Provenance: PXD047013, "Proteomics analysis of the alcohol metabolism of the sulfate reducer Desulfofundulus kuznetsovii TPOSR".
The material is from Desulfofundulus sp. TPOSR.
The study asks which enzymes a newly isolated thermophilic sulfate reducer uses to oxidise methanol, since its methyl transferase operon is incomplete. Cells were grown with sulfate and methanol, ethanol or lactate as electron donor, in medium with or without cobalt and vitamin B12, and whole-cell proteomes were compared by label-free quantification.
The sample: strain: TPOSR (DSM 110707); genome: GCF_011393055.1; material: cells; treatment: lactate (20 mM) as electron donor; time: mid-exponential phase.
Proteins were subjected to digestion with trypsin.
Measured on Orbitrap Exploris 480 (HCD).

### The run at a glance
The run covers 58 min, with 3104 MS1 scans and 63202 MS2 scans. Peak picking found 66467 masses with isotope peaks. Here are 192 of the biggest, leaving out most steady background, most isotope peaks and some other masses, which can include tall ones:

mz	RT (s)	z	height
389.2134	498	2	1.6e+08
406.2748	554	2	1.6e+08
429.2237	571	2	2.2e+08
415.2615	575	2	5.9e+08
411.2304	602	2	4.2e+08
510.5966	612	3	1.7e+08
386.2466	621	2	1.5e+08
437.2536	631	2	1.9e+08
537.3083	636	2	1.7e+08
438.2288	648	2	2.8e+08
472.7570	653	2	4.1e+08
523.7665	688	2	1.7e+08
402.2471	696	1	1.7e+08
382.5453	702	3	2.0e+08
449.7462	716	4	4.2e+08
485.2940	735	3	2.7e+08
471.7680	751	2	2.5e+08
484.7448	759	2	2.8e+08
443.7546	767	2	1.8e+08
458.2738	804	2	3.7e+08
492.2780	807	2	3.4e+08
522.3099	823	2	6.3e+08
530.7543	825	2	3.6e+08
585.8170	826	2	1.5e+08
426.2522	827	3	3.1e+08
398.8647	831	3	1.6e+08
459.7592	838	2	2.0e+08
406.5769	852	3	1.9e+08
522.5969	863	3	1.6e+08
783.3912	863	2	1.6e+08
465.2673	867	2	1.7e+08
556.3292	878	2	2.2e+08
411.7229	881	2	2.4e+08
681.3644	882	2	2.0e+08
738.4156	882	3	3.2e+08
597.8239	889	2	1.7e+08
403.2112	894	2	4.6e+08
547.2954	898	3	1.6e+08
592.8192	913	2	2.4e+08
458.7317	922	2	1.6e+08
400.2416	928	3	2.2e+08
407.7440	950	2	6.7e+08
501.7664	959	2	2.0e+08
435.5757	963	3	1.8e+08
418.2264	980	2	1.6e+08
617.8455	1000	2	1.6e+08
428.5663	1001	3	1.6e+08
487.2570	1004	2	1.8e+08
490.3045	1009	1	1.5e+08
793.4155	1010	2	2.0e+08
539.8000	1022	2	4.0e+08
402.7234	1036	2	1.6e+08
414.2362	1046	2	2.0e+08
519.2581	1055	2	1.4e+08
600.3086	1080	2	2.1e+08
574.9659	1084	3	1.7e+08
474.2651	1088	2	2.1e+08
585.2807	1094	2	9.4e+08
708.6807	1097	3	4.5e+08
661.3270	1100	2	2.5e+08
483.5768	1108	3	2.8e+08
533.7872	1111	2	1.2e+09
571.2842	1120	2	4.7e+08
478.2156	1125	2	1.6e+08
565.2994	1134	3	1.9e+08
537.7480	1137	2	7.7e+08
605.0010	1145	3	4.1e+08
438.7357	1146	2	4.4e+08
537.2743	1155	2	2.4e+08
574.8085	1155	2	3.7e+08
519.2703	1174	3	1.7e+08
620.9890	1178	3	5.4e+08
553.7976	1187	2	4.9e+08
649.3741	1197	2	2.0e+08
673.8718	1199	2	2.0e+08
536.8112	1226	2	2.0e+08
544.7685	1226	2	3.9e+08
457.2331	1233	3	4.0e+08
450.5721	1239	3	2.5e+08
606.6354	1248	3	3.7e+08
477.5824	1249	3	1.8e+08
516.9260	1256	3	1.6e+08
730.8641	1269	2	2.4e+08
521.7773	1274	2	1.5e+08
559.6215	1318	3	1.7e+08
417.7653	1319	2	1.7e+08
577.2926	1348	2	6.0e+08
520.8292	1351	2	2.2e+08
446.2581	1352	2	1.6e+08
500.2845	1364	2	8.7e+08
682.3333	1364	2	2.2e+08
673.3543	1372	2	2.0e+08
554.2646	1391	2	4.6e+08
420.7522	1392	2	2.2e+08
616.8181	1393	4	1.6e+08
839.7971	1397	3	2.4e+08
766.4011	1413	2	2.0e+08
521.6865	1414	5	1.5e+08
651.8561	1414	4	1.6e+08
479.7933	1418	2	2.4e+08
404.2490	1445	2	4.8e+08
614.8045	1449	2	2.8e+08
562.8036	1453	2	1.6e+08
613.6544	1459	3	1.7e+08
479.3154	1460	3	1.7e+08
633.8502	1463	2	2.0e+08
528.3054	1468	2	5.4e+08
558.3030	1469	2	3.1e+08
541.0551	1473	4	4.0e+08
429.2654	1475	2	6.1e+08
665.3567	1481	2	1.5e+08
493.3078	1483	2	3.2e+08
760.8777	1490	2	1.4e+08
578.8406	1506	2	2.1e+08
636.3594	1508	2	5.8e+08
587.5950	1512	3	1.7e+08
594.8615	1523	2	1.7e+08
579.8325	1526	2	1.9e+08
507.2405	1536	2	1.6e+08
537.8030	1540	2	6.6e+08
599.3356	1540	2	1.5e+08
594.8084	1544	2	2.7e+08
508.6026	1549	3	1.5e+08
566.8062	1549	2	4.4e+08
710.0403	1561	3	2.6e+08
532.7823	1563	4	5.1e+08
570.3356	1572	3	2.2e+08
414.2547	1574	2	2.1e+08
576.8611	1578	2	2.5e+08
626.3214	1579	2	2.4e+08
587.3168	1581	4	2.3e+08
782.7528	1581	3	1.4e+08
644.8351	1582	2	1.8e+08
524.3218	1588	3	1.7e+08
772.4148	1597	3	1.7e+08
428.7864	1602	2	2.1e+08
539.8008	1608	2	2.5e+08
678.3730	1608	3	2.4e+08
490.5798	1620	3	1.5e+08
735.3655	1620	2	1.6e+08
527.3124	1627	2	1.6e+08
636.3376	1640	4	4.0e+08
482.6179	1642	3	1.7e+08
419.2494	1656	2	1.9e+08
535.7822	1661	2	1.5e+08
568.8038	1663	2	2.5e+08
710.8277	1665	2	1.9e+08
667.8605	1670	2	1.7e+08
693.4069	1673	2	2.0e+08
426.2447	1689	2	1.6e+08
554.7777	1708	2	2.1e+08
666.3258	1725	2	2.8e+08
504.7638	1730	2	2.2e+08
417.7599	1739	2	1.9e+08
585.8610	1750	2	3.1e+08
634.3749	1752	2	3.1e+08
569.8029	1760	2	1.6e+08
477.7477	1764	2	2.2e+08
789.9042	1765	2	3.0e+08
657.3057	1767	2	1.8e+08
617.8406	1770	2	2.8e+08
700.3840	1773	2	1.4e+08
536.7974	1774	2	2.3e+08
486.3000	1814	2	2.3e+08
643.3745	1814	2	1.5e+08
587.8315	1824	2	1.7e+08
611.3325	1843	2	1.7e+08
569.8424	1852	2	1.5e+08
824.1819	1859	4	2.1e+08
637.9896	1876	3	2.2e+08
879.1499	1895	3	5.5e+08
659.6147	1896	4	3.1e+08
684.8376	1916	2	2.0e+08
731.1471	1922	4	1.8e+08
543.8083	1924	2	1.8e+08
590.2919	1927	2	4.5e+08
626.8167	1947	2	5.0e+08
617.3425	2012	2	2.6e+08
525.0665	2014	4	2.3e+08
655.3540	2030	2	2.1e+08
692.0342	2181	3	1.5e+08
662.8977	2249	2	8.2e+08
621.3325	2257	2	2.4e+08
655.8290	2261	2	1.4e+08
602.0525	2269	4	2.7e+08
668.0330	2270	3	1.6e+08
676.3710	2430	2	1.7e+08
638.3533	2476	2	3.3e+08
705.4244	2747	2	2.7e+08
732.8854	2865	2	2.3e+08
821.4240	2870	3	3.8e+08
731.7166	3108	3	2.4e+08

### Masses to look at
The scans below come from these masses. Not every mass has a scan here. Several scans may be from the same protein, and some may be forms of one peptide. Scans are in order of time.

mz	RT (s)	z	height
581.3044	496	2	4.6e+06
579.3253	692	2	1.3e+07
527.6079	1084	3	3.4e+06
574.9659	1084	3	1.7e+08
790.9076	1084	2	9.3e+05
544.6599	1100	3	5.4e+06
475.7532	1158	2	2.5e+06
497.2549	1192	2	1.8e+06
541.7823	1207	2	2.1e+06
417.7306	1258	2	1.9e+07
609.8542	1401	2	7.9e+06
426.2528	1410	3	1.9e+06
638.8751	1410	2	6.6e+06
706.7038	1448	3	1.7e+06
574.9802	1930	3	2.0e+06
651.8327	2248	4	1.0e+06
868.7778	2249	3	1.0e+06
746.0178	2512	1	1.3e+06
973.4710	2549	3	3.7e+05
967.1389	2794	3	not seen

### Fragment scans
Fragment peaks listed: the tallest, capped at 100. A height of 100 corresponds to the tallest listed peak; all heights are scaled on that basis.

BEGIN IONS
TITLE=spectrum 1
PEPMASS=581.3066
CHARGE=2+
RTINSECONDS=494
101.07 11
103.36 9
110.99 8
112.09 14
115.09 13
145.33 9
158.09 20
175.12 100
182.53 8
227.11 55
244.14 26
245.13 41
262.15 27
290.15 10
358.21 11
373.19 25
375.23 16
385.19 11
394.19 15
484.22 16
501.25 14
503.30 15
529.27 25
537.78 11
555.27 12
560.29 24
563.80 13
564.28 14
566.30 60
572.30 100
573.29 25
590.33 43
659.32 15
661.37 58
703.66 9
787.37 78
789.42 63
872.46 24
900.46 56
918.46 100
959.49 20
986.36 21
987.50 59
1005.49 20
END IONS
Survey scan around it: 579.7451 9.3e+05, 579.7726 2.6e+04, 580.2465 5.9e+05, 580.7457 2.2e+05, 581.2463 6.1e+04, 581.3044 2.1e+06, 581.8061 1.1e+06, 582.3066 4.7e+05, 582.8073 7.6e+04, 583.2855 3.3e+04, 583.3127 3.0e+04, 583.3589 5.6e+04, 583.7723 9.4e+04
Top hit: SREQASQLSR
Probability: 0.99
Source protein: uroporphyrinogen-III C-methyltransferase (SAMN02745219_03068, A0A1M6L736, Desulfofundulus thermosubterraneus)
Assignments:
101.07  immonium Q
112.09  immonium R-17
158.09  y1-17
175.12  y1
227.11  b2-17
244.14  b2
245.13  y2-17
262.15  y2
358.21  y3-17
373.19  b3
375.23  y3
385.19  b7-18^2
394.19  b7^2
484.22  b4-17
501.25  b4
503.30  y4
529.27  y9-17^2
537.78  y9^2
555.27  b5-17
572.30  parent-18^2
590.33  y5
659.32  b6
661.37  y6
787.37  b7
789.42  y7
872.46  a8
900.46  b8
918.46  y8
959.49  a9
987.50  b9

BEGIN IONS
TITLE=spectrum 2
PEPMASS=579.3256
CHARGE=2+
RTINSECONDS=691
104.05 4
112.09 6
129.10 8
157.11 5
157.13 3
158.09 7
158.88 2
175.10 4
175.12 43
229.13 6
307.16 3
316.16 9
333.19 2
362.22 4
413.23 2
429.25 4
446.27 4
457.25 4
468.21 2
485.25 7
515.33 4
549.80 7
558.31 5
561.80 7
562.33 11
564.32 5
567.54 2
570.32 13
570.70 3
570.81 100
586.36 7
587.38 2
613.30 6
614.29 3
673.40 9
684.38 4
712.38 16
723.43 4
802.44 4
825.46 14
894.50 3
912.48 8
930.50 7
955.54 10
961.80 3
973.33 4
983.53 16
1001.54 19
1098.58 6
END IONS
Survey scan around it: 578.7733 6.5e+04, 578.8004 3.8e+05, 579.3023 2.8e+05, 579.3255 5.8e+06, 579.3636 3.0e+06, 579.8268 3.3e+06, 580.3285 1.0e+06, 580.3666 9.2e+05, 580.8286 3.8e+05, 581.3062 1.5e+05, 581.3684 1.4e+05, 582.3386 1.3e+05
Top hit: RAQEQVLSAR
Probability: 0.99
Source protein: ATP synthase gamma chain (atpG, A0A1M6HNZ6, Desulfofundulus thermosubterraneus)
Assignments:
112.09  immonium R-17
157.11  y1-18
158.09  y1-17
175.12  y1
229.13  y2-17
307.16  b5^2
316.16  y3-17
333.19  y3
413.23  b7^2
429.25  y4-17
446.27  y4
457.25  a4
468.21  b4-17
485.25  b4
570.32  parent-18^2
570.81  parent-17^2
613.30  b5
673.40  y6
684.38  a6
712.38  b6
802.44  y7
825.46  b7
912.48  b8
930.50  y8
983.53  b9
1001.54  y9

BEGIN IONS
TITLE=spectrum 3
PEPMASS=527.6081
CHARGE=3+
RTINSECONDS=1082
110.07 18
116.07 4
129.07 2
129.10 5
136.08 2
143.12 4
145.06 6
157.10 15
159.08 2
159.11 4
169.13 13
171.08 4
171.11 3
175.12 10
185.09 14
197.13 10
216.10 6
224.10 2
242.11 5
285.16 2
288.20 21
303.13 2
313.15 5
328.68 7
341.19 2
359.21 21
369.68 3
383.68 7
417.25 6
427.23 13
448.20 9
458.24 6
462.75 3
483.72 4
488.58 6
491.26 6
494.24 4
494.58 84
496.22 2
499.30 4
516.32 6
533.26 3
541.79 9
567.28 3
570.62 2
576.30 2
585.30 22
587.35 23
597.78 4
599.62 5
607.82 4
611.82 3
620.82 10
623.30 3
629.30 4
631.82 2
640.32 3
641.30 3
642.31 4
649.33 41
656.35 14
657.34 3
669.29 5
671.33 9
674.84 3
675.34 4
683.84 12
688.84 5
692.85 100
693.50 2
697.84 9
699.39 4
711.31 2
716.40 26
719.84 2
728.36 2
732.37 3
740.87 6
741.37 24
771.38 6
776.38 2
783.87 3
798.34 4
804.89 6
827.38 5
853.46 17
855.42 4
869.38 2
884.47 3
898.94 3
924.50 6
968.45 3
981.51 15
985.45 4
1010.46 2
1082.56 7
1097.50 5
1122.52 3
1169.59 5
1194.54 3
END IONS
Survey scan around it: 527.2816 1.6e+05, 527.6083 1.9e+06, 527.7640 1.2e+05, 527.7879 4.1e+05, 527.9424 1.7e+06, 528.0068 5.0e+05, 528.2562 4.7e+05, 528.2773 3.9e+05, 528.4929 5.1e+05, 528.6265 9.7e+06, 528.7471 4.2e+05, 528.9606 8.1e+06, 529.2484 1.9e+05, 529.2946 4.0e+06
Top hit: VPSGASTGAHEAVELR
Probability: 0.99
Source protein: Enolase (eno, A0A1M6C4K1, Desulfofundulus thermosubterraneus)
Assignments:
110.07  immonium H
129.07  internal GA
143.12  internal AV-28
145.06  internal SG
157.10  internal PS-28
159.08  internal AS
169.13  a2
171.11  internal AV
175.12  y1
185.09  internal PS
197.13  b2
216.10  internal SGA
224.10  internal PSG-18
242.11  internal PSG
288.20  y2
303.13  internal SGAS
313.15  internal PSGA
417.25  y3
427.23  y7^2
462.75  y8^2
491.26  y9^2
494.58  y15^3
516.32  y4
533.26  b12^2
541.79  y10^2
576.30  y11-18^2
585.30  y11^2
587.35  y5
611.82  y12-18^2
620.82  y12^2
640.32  y13-18^2
649.33  y13^2
683.84  y14-18^2
692.85  y14^2
716.40  y6
728.36  b9
732.37  y15-18^2
741.37  y15^2
853.46  y7
924.50  y8
981.51  y9
1082.56  y10
1169.59  y11

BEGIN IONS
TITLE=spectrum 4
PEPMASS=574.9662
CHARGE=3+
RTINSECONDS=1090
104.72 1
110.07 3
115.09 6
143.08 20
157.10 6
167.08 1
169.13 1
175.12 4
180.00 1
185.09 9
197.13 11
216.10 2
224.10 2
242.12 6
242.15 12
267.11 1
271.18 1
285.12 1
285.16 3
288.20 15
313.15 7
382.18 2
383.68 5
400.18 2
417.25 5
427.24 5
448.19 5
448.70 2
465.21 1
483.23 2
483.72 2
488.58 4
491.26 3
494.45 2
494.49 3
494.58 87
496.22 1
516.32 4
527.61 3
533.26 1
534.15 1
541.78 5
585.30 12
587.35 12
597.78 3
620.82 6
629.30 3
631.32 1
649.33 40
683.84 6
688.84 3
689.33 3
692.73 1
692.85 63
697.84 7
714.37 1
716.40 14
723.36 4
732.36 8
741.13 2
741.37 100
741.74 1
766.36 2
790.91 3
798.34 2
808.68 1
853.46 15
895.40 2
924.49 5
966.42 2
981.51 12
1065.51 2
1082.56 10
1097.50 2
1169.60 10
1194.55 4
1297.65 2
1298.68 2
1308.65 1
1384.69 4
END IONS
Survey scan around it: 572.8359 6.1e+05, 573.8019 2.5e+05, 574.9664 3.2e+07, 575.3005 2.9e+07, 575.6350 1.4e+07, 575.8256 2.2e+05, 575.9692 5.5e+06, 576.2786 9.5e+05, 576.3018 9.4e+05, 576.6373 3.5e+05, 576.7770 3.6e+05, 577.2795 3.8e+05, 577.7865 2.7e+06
Against scan 3, this peptide measures about 142.07 Da heavier. The two peak together, so the shorter may have broken off the longer in the ion source. Recurring here: that scan's y10^2, y11, y11^2, y12^2, y13^2, y14^2, y15^2 and y15^3.
Top hit: AAVPSGASTGAHEAVELR
Probability: 0.99
Source protein: Enolase (eno, A0A1M6C4K1, Desulfofundulus thermosubterraneus)
Assignments:
110.07  immonium H
115.09  a2
143.08  b2
157.10  internal PS-28
167.08  internal PS-18
169.13  internal VP-28
175.12  y1
185.09  internal PS
197.13  internal VP
216.10  internal SGA
224.10  internal PSG-18
242.12  internal PSG
242.15  b3
267.11  internal HE
271.18  y2-17
288.20  y2
313.15  internal PSGA
400.18  internal PSGAS
417.25  y3
427.24  y7^2
491.26  y9^2
494.58  y15^3
516.32  y4
527.61  y16^3
541.78  y10^2
585.30  y11^2
587.35  y5
620.82  y12^2
649.33  y13^2
683.84  y14-18^2
692.85  y14^2
716.40  y6
732.36  y15-18^2
741.37  y15^2
790.91  y16^2
853.46  y7
924.49  y8
981.51  y9
1082.56  y10
1169.60  y11
1297.65  y13
1384.69  y14

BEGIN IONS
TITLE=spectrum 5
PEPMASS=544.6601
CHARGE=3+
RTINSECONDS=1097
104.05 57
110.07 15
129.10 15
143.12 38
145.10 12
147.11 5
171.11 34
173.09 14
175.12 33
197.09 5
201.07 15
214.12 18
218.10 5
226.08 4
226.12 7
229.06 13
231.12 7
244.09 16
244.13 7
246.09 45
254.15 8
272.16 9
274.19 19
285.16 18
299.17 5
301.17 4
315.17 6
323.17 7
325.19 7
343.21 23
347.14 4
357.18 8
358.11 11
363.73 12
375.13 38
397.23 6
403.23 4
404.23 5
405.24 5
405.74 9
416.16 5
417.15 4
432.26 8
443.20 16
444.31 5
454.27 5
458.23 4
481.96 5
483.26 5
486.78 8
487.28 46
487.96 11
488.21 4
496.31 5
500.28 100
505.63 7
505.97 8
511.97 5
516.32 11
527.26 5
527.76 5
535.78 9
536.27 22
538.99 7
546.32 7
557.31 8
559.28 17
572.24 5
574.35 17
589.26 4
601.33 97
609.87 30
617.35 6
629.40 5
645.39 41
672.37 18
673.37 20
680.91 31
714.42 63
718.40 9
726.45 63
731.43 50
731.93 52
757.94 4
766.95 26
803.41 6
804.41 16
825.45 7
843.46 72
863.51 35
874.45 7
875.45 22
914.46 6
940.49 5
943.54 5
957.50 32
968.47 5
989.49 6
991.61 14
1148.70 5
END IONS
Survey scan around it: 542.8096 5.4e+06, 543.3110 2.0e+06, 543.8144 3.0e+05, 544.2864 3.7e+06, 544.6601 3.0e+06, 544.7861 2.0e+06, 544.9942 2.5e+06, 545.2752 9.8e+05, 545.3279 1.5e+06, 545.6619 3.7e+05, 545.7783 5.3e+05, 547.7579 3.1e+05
Top hit: VATAAAGVKHPLLEVR
Probability: 0.99
Source protein: ATP synthase gamma chain (atpG, A0A1M6HNZ6, Desulfofundulus thermosubterraneus)
Assignments:
110.07  immonium H
143.12  a2
171.11  b2
175.12  y1
214.12  internal AAA
226.12  internal ATA-18
244.13  internal ATA
254.15  b3-18
272.16  b3
274.19  y2
299.17  internal AAGV
315.17  internal ATAA
325.19  b4-18
363.73  y6^2
403.23  y3
432.26  y7^2
454.27  y13^3
487.96  y14^3
496.31  y8^2
516.32  y4
538.99  parent-17^3
574.35  y10^2
609.87  y11^2
629.40  y5
645.39  y12^2
680.91  y13^2
726.45  y6
731.43  y14^2
731.93  y14^2 iso1
757.94  y15-18^2
766.95  y15^2
863.51  y7
991.61  y8
Likely also present: MNELTPVER [z=2] - b2 246.09, b3 375.13, y4 500.28, b5 589.26, y5 601.33, y6 714.42, y7 843.46, y8 957.50

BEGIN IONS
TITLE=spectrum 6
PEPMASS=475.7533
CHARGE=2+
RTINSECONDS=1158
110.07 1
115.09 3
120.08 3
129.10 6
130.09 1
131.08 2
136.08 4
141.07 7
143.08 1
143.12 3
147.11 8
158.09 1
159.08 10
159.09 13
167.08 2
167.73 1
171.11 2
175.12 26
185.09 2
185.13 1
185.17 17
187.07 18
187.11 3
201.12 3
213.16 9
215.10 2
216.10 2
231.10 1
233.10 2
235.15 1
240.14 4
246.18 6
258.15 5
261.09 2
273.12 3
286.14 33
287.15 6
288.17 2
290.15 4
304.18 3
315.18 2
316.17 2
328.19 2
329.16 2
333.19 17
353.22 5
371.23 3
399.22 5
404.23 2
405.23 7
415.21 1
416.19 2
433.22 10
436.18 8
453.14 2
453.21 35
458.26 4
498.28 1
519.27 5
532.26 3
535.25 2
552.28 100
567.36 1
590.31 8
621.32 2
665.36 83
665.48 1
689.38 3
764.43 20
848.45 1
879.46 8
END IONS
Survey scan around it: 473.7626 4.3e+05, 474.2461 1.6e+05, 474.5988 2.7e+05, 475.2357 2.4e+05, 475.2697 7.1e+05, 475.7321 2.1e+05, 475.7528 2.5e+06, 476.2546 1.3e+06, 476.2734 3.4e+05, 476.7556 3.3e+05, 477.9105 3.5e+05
Top hit: ADVIVYDR
Probability: 0.99
Source protein: uroporphyrinogen-III C-methyltransferase (SAMN02745219_03068, A0A1M6L736, Desulfofundulus thermosubterraneus)
Assignments:
136.08  immonium Y
158.09  y1-17
159.08  a2
175.12  y1
185.17  internal VI-28
187.07  b2
187.11  internal DV-28
213.16  internal VI
215.10  internal DV
258.15  a3
273.12  y2-17
286.14  b3
290.15  y2
328.19  internal DVI
371.23  a4
399.22  b4
436.18  y3-17
453.21  y3
535.25  y4-17
552.28  y4
665.36  y5
764.43  y6
879.46  y7

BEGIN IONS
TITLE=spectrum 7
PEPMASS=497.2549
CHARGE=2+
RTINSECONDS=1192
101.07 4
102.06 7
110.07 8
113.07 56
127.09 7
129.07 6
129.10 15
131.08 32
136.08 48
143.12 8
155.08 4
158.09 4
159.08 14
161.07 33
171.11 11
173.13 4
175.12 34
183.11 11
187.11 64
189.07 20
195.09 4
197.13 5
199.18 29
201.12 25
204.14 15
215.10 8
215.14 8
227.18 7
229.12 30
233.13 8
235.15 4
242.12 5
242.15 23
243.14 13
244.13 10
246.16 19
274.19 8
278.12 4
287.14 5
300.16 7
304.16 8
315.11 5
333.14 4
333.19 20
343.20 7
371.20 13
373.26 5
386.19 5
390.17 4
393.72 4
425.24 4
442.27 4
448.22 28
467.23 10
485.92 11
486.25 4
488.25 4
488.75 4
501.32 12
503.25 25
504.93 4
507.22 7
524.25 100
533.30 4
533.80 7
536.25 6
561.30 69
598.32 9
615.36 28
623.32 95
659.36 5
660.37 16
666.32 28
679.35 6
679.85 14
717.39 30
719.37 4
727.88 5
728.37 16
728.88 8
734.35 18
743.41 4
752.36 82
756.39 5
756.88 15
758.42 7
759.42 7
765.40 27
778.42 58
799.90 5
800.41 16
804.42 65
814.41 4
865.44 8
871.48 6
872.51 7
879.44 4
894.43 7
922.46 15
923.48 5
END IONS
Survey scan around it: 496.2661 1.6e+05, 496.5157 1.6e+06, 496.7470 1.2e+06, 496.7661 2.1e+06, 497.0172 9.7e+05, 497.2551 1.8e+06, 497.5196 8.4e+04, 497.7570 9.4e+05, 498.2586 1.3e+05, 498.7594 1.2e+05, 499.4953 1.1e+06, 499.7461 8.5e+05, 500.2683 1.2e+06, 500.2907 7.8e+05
Top hit: AGLEVGYER
Probability: 0.99
Source protein: Histidinol-phosphatase (GFC01_12535, A0A6N7ISH1, Desulfofundulus thermobenzoicus)
Assignments:
101.07  a2
102.06  immonium E
129.07  b2
136.08  immonium Y
158.09  y1-17
175.12  y1
242.15  b3
287.14  y2-17
300.16  internal GLE
304.16  y2
343.20  a4
371.20  b4
467.23  y3
488.25  parent-18^2
488.75  parent-17^2
507.22  y4-17
524.25  y4
623.32  y5
734.35  y6-18
752.36  y6
865.44  y7
922.46  y8

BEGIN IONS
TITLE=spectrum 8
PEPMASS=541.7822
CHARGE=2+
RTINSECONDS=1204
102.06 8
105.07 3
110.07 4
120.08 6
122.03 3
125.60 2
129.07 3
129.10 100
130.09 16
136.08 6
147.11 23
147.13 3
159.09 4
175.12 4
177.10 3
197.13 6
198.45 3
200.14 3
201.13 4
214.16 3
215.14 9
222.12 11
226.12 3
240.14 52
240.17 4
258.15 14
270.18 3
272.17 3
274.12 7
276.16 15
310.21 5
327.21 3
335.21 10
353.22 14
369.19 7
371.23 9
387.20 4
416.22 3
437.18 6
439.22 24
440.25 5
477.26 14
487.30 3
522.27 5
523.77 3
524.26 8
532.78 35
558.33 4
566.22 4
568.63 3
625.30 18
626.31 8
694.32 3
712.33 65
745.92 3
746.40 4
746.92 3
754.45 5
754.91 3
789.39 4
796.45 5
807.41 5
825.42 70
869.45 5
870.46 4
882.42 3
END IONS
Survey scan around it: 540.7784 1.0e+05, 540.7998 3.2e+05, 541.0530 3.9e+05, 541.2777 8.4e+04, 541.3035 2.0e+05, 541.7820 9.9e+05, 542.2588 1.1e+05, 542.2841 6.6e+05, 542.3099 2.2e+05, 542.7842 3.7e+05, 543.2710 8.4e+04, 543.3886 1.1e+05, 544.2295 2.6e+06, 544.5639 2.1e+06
Top hit: EKLSWYEK
Probability: 0.99
Source protein: uroporphyrinogen-III C-methyltransferase (SAMN02745219_03068, A0A1M6L736, Desulfofundulus thermosubterraneus)
Assignments:
102.06  a1
129.10  y1-18
130.09  y1-17
136.08  immonium Y
147.11  y1
159.09  immonium W
201.13  internal LS
240.14  b2-18
258.15  b2
274.12  internal SW
276.16  y2
353.22  b3-18
369.19  internal LSW-18
371.23  b3
387.20  internal LSW
437.18  internal SWY
439.22  y3
440.25  b4-18
477.26  y7^2
532.78  parent-18^2
566.22  internal SWYE
625.30  y4
694.32  y5-18
712.33  y5
789.39  b6-18
807.41  b6
825.42  y6

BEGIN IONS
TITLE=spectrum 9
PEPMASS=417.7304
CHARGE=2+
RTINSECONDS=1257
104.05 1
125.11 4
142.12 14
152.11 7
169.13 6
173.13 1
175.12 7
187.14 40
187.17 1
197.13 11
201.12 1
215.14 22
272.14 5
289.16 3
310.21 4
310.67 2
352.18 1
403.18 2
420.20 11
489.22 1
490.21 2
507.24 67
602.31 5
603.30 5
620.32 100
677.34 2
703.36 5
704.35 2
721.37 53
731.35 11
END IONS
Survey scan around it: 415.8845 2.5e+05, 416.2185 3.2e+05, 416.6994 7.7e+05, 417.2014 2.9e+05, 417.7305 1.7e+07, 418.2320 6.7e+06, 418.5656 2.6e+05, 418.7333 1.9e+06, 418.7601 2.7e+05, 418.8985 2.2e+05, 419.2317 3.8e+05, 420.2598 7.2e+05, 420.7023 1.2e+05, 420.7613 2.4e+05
Top hit: LTLSMNR
Probability: 0.99
Source protein: ATP synthase gamma chain (atpG, A0A1M6HNZ6, Desulfofundulus thermosubterraneus)
Assignments:
104.05  immonium M
173.13  internal LS-28
175.12  y1
187.14  a2
197.13  b2-18
201.12  internal LS
215.14  b2
272.14  y2-17
289.16  y2
310.21  b3-18
310.67  y5^2
352.18  y6-18^2
403.18  y3-17
420.20  y3
489.22  y4-18
490.21  y4-17
507.24  y4
602.31  y5-18
603.30  y5-17
620.32  y5
703.36  y6-18
704.35  y6-17
721.37  y6

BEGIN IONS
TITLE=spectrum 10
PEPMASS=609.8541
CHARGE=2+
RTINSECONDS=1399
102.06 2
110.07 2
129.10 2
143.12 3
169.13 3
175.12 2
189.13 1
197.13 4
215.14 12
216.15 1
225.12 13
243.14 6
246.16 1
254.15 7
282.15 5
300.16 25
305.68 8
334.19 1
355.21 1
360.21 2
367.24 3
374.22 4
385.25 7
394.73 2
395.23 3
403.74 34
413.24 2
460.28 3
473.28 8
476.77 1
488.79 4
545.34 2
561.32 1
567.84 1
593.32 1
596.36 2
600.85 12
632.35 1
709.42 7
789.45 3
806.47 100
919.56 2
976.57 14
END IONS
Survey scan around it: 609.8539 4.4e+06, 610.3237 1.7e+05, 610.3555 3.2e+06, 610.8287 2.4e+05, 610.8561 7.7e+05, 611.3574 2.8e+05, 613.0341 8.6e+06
Top hit: ELGLPVHVQAR
Probability: 0.99
Source protein: uroporphyrinogen-III C-methyltransferase (SAMN02745219_03068, A0A1M6L736, Desulfofundulus thermosubterraneus)
Assignments:
102.06  a1
110.07  immonium H
169.13  internal PV-28
175.12  y1
197.13  internal PV
215.14  a2
225.12  b2-18
243.14  b2
246.16  y2
282.15  b3-18
300.16  b3
305.68  y5^2
334.19  internal PVH
355.21  y6^2
367.24  internal GLPV
374.22  y3
385.25  a4
395.23  b4-18
403.74  y7^2
413.24  b4
460.28  y8^2
473.28  y4
488.79  y9^2
545.34  y10^2
561.32  internal PVHVQ
593.32  y5-17
600.85  parent-18^2
632.35  internal PVHVQA
709.42  y6
789.45  y7-17
806.47  y7
919.56  y8
976.57  y9

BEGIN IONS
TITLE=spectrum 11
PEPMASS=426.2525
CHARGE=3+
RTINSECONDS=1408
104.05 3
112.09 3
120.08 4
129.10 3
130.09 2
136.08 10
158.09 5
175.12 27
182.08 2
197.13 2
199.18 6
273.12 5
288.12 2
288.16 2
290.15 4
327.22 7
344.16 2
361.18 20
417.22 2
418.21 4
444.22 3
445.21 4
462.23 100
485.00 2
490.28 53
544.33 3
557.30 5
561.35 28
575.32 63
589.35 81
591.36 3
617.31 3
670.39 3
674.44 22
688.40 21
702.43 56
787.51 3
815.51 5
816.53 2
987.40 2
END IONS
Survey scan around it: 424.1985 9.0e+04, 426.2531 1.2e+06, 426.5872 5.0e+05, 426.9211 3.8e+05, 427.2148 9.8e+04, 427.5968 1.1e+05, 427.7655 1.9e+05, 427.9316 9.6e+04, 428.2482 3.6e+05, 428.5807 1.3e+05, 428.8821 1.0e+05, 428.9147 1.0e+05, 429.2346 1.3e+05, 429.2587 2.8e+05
Top hit: RVAYVLITADR
Probability: 0.99
Source protein: ATP synthase gamma chain (atpG, A0A1M6HNZ6, Desulfofundulus thermosubterraneus)
Assignments:
112.09  immonium R-17
136.08  immonium Y
158.09  y1-17
175.12  y1
273.12  y2-17
288.12  internal TAD
288.16  y5^2
290.15  y2
327.22  b3
344.16  y3-17
361.18  y3
444.22  y4-18
445.21  y4-17
462.23  y4
490.28  b4
557.30  y5-18
561.35  a5
575.32  y5
589.35  b5
670.39  y6-18
674.44  a6
688.40  y6
702.43  b6
815.51  b7

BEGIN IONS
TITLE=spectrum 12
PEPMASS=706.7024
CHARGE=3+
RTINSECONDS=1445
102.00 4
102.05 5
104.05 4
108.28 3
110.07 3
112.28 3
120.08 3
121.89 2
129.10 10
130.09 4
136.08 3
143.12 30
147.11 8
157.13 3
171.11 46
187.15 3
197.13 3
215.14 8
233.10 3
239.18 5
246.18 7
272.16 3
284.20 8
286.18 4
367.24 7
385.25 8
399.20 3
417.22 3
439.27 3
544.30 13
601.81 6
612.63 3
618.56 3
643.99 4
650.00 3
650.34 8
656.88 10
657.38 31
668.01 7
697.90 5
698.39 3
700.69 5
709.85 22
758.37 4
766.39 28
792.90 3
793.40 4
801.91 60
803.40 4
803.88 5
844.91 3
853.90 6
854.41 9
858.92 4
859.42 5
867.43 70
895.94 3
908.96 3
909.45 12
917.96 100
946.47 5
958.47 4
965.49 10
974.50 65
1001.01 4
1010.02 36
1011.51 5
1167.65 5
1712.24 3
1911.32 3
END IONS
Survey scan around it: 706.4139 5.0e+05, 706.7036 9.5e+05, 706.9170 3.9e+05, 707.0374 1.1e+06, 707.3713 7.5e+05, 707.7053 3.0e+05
Top hit: VALTMALSEDREQERELK
Probability: 0.99
Source protein: Hut operon positive regulatory protein (SAMN02745219_02006, A0A1M6HG62, Desulfofundulus thermosubterraneus)
Assignments:
104.05  immonium M
129.10  y1-18
130.09  y1-17
143.12  a2
147.11  y1
171.11  b2
187.15  internal LT-28
197.13  internal LT-18
215.14  internal LT
233.10  internal TM
272.16  internal ALS
284.20  b3
367.24  b4-18
385.25  b4
417.22  internal ALTM
544.30  y8^2
650.00  y16^3
709.85  y11^2
766.39  y12^2
793.40  y13-17^2
801.91  y13^2
858.92  y14-17^2
859.42  y14-17^2 iso1
867.43  y14^2
908.96  y15-18^2
909.45  y15-17^2
917.96  y15^2
965.49  y16-18^2
974.50  y16^2
1001.01  y17-18^2
1010.02  y17^2

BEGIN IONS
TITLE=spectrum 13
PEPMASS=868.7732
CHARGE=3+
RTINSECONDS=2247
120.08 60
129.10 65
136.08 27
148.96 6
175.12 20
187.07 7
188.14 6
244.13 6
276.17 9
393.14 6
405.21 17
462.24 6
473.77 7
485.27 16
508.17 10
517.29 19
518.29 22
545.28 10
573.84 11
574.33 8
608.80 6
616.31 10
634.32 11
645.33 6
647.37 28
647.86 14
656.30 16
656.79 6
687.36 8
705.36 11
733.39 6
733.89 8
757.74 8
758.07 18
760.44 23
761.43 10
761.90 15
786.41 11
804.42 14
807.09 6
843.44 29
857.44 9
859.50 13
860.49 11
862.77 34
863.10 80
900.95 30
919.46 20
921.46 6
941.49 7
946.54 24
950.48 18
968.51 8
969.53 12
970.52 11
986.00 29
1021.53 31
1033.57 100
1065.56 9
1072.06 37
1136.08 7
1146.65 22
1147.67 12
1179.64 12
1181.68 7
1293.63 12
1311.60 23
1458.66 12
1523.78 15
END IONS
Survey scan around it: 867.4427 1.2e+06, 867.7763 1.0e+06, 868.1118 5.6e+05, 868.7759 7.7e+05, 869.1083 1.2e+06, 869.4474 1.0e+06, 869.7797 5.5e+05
Top hit: EGFKTAAVDYGGDFISSVNKITER
Probability: 0.99
Source protein: Hut operon positive regulatory protein (SAMN02745219_02006, A0A1M6HG62, Desulfofundulus thermosubterraneus)
Assignments:
120.08  immonium F
136.08  immonium Y
175.12  y1
187.07  b2
244.13  internal TAA
276.17  internal FK
393.14  internal DYGG
405.21  y3
462.24  b4
473.77  y8^2
517.29  y9^2
518.29  y4
545.28  b5-18
573.84  y10^2
616.31  b6-18
634.32  b6
647.37  y11^2
656.30  b13^2
687.36  b7-18
705.36  b7
733.39  y13^2
733.89  y13^2 iso1
760.44  y6
761.90  y14^2
786.41  b8-18
804.42  b8
843.44  y15^2
859.50  y7
862.77  parent-18^3
863.10  parent-17^3
900.95  y16^2
919.46  b9
941.49  y17-18^2
946.54  y8
950.48  y17^2
986.00  y18^2
1021.53  y19^2
1033.57  y9
1072.06  y20^2
1136.08  y21^2
1146.65  y10
1311.60  b13
1458.66  b14

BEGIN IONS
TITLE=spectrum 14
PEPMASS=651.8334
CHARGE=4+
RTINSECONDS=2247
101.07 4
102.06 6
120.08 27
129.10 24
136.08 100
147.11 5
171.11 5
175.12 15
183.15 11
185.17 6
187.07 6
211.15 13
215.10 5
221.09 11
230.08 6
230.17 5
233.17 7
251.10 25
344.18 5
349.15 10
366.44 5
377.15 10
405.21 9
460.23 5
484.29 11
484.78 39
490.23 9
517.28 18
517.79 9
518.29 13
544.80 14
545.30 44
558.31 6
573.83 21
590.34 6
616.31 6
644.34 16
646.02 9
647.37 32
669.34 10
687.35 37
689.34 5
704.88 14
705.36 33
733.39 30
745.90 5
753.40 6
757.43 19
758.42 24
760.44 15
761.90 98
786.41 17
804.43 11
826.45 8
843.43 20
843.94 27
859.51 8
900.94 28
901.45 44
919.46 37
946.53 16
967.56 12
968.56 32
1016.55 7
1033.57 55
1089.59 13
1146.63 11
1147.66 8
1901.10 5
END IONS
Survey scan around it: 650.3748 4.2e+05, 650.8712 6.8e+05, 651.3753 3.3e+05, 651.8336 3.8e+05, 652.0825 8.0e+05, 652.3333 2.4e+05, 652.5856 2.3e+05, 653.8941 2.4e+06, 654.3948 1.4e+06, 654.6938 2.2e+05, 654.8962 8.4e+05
Same neutral mass as scan 13, in a different charge state and at about the same time. Recurring here: scan 13's y9^2, y10, y10^2, y11^2, y13^2, y14^2, y15^2 and y16^2.
Top hit: EGFKTAAVDYGGDFISSVNKITER
Probability: 0.99
Source protein: Hut operon positive regulatory protein (SAMN02745219_02006, A0A1M6HG62, Desulfofundulus thermosubterraneus)
Assignments:
102.06  a1
120.08  immonium F
136.08  immonium Y
171.11  internal AV
175.12  y1
187.07  b2
215.10  internal VD
221.09  internal YG
230.08  internal GGD
344.18  b7-18^2
377.15  internal GGDF
405.21  y3
460.23  b9^2
517.28  y9^2
518.29  y4
573.83  y10^2
616.31  b6-18
647.37  y11^2
687.35  b7-18
704.88  y12^2
705.36  b7
733.39  y13^2
760.44  y6
761.90  y14^2
786.41  b8-18
804.43  b8
843.43  y15^2
859.51  y7
900.94  y16^2
901.45  b9-18
919.46  b9
946.53  y8
1016.55  y9-17
1033.57  y9
1146.63  y10

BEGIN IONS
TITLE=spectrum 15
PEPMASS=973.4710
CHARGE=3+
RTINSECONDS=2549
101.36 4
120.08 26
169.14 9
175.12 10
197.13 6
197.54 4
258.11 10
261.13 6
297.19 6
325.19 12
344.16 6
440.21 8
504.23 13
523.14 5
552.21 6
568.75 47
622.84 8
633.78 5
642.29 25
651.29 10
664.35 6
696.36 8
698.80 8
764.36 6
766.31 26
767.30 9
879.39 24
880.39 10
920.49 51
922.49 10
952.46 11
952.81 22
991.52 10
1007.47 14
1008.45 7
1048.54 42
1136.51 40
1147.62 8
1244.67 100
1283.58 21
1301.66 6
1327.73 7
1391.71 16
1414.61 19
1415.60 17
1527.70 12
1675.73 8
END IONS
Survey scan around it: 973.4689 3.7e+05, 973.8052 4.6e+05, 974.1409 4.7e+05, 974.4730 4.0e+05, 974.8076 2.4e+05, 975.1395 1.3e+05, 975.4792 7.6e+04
Top hit: HADNNVDIQEFMIM[Oxidation]PVGAPNFAEALR as its M+3 isotope
Probability: 0.70
Not ruled out: HADNNVDIQEFMIM[Oxidation]PVGAPN[Deamidated]FAEALR as its M+2 isotope (confidence 0.10)
The 1 Da shift has two readings: isotope or deamidation.
Source protein: a variant or close relative of Enolase (eno, A0A1M6C4K1, Desulfofundulus thermosubterraneus), if the peptide is right
Assignments (best match):
120.08  immonium F
169.14  internal PV-28
175.12  y1
197.13  internal PV
258.11  internal QE
261.13  internal IM[Oxidation]
325.19  internal PVGA
344.16  internal M[Oxidation]PV
440.21  b8^2
504.23  b9^2
552.21  b5
568.75  b10^2
633.78  b11-17^2
642.29  b11^2
651.29  b6
698.80  b12-18^2
764.36  b13^2
766.31  b7
879.39  b8
1007.47  b9
1136.51  b10
1283.58  b11
1414.61  b12
1527.70  b13

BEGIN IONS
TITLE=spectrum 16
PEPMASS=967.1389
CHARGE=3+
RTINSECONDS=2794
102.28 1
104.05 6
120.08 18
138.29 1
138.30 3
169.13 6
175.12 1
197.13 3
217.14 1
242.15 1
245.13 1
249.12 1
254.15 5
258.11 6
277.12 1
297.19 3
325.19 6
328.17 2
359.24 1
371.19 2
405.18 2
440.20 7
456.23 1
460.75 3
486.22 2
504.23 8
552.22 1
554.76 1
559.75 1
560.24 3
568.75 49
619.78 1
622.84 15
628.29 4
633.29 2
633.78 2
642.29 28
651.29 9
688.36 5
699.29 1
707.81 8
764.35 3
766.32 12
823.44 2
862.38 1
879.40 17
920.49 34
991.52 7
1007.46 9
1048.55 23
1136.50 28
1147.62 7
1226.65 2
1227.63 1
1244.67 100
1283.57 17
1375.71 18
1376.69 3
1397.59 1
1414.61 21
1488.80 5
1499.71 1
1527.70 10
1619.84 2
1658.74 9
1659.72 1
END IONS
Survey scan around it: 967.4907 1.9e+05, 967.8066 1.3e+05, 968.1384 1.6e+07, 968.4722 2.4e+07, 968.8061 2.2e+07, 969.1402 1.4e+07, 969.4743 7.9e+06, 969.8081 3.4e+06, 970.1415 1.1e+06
Top hit: HADNNVDIQEFMIMPVGAPNFAEALR
Probability: 0.90
Source protein: a variant or close relative of Enolase (eno, A0A1M6C4K1, Desulfofundulus thermosubterraneus)
Assignments:
104.05  immonium M
120.08  immonium F
169.13  internal PV-28
175.12  y1
197.13  internal PV
217.14  internal MI-28
242.15  internal IQ
245.13  internal MI
249.12  internal EF-28
254.15  internal PVG
258.11  internal QE
277.12  internal EF
325.19  internal PVGA
328.17  internal MPV
359.24  y3
371.19  internal IQE
405.18  internal QEF
440.20  b8^2
486.22  internal DIQE
504.23  b9^2
552.22  b5
559.75  b10-18^2
560.24  b10-17^2
568.75  b10^2
633.29  b11-18^2
633.78  b11-17^2
642.29  b11^2
651.29  b6
699.29  b12-17^2
707.81  b12^2
764.35  b13^2
766.32  b7
862.38  b8-17
879.40  b8
1007.46  b9
1136.50  b10
1283.57  b11
1397.59  b12-17
1414.61  b12
1527.70  b13
1658.74  b14

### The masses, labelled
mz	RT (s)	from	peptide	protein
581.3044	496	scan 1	SREQASQLSR	uroporphyrinogen-III C-methyltransferase (A0A1M6L736)
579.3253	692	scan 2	RAQEQVLSAR	atpG
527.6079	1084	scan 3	VPSGASTGAHEAVELR	eno
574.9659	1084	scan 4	AAVPSGASTGAHEAVELR	eno
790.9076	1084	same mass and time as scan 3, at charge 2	VPSGASTGAHEAVELR	eno
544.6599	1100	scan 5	VATAAAGVKHPLLEVR	atpG
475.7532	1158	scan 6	ADVIVYDR	uroporphyrinogen-III C-methyltransferase (A0A1M6L736)
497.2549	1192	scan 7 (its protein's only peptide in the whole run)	AGLEVGYER	Histidinol-phosphatase (A0A6N7ISH1) (rests on one peptide)
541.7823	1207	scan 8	EKLSWYEK	uroporphyrinogen-III C-methyltransferase (A0A1M6L736)
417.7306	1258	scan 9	LTLSMNR	atpG
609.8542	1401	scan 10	ELGLPVHVQAR	uroporphyrinogen-III C-methyltransferase (A0A1M6L736)
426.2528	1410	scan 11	RVAYVLITADR	atpG
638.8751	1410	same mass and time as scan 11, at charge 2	RVAYVLITADR	atpG
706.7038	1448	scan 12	VALTMALSEDREQERELK	Hut operon positive regulatory protein (A0A1M6HG62)
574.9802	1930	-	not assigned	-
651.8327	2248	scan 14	EGFKTAAVDYGGDFISSVNKITER	Hut operon positive regulatory protein (A0A1M6HG62)
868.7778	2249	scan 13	EGFKTAAVDYGGDFISSVNKITER	Hut operon positive regulatory protein (A0A1M6HG62)
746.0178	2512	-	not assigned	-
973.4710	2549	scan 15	HADNNVDIQEFMIM[Oxidation]PVGAPNFAEALR as its M+3 isotope (uncertain)	a variant or close relative of eno, if the peptide is right
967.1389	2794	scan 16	HADNNVDIQEFMIMPVGAPNFAEALR	a variant or close relative of eno

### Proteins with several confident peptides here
- Scans 1, 6, 8 and 10: 4 peptides of uroporphyrinogen-III C-methyltransferase (SAMN02745219_03068, A0A1M6L736, Desulfofundulus thermosubterraneus). These scans cover residues 30-37, 242-249, 262-271 and 479-489 of its 514 residues.
- Scans 2, 5, 9 and 11: 4 peptides of ATP synthase gamma chain (atpG, A0A1M6HNZ6, Desulfofundulus thermosubterraneus). These scans cover residues 34-43, 56-71, 75-85 and 261-267 of its 288 residues.
- Scans 3, 4 and 16: 3 peptides of Enolase (eno, A0A1M6C4K1, Desulfofundulus thermosubterraneus) or of its close relatives. Scan 15 may belong here too.
- Scans 12, 13 and 14: 2 peptides of Hut operon positive regulatory protein (SAMN02745219_02006, A0A1M6HG62, Desulfofundulus thermosubterraneus). These scans cover residues 12-29 and 35-58 of its 139 residues.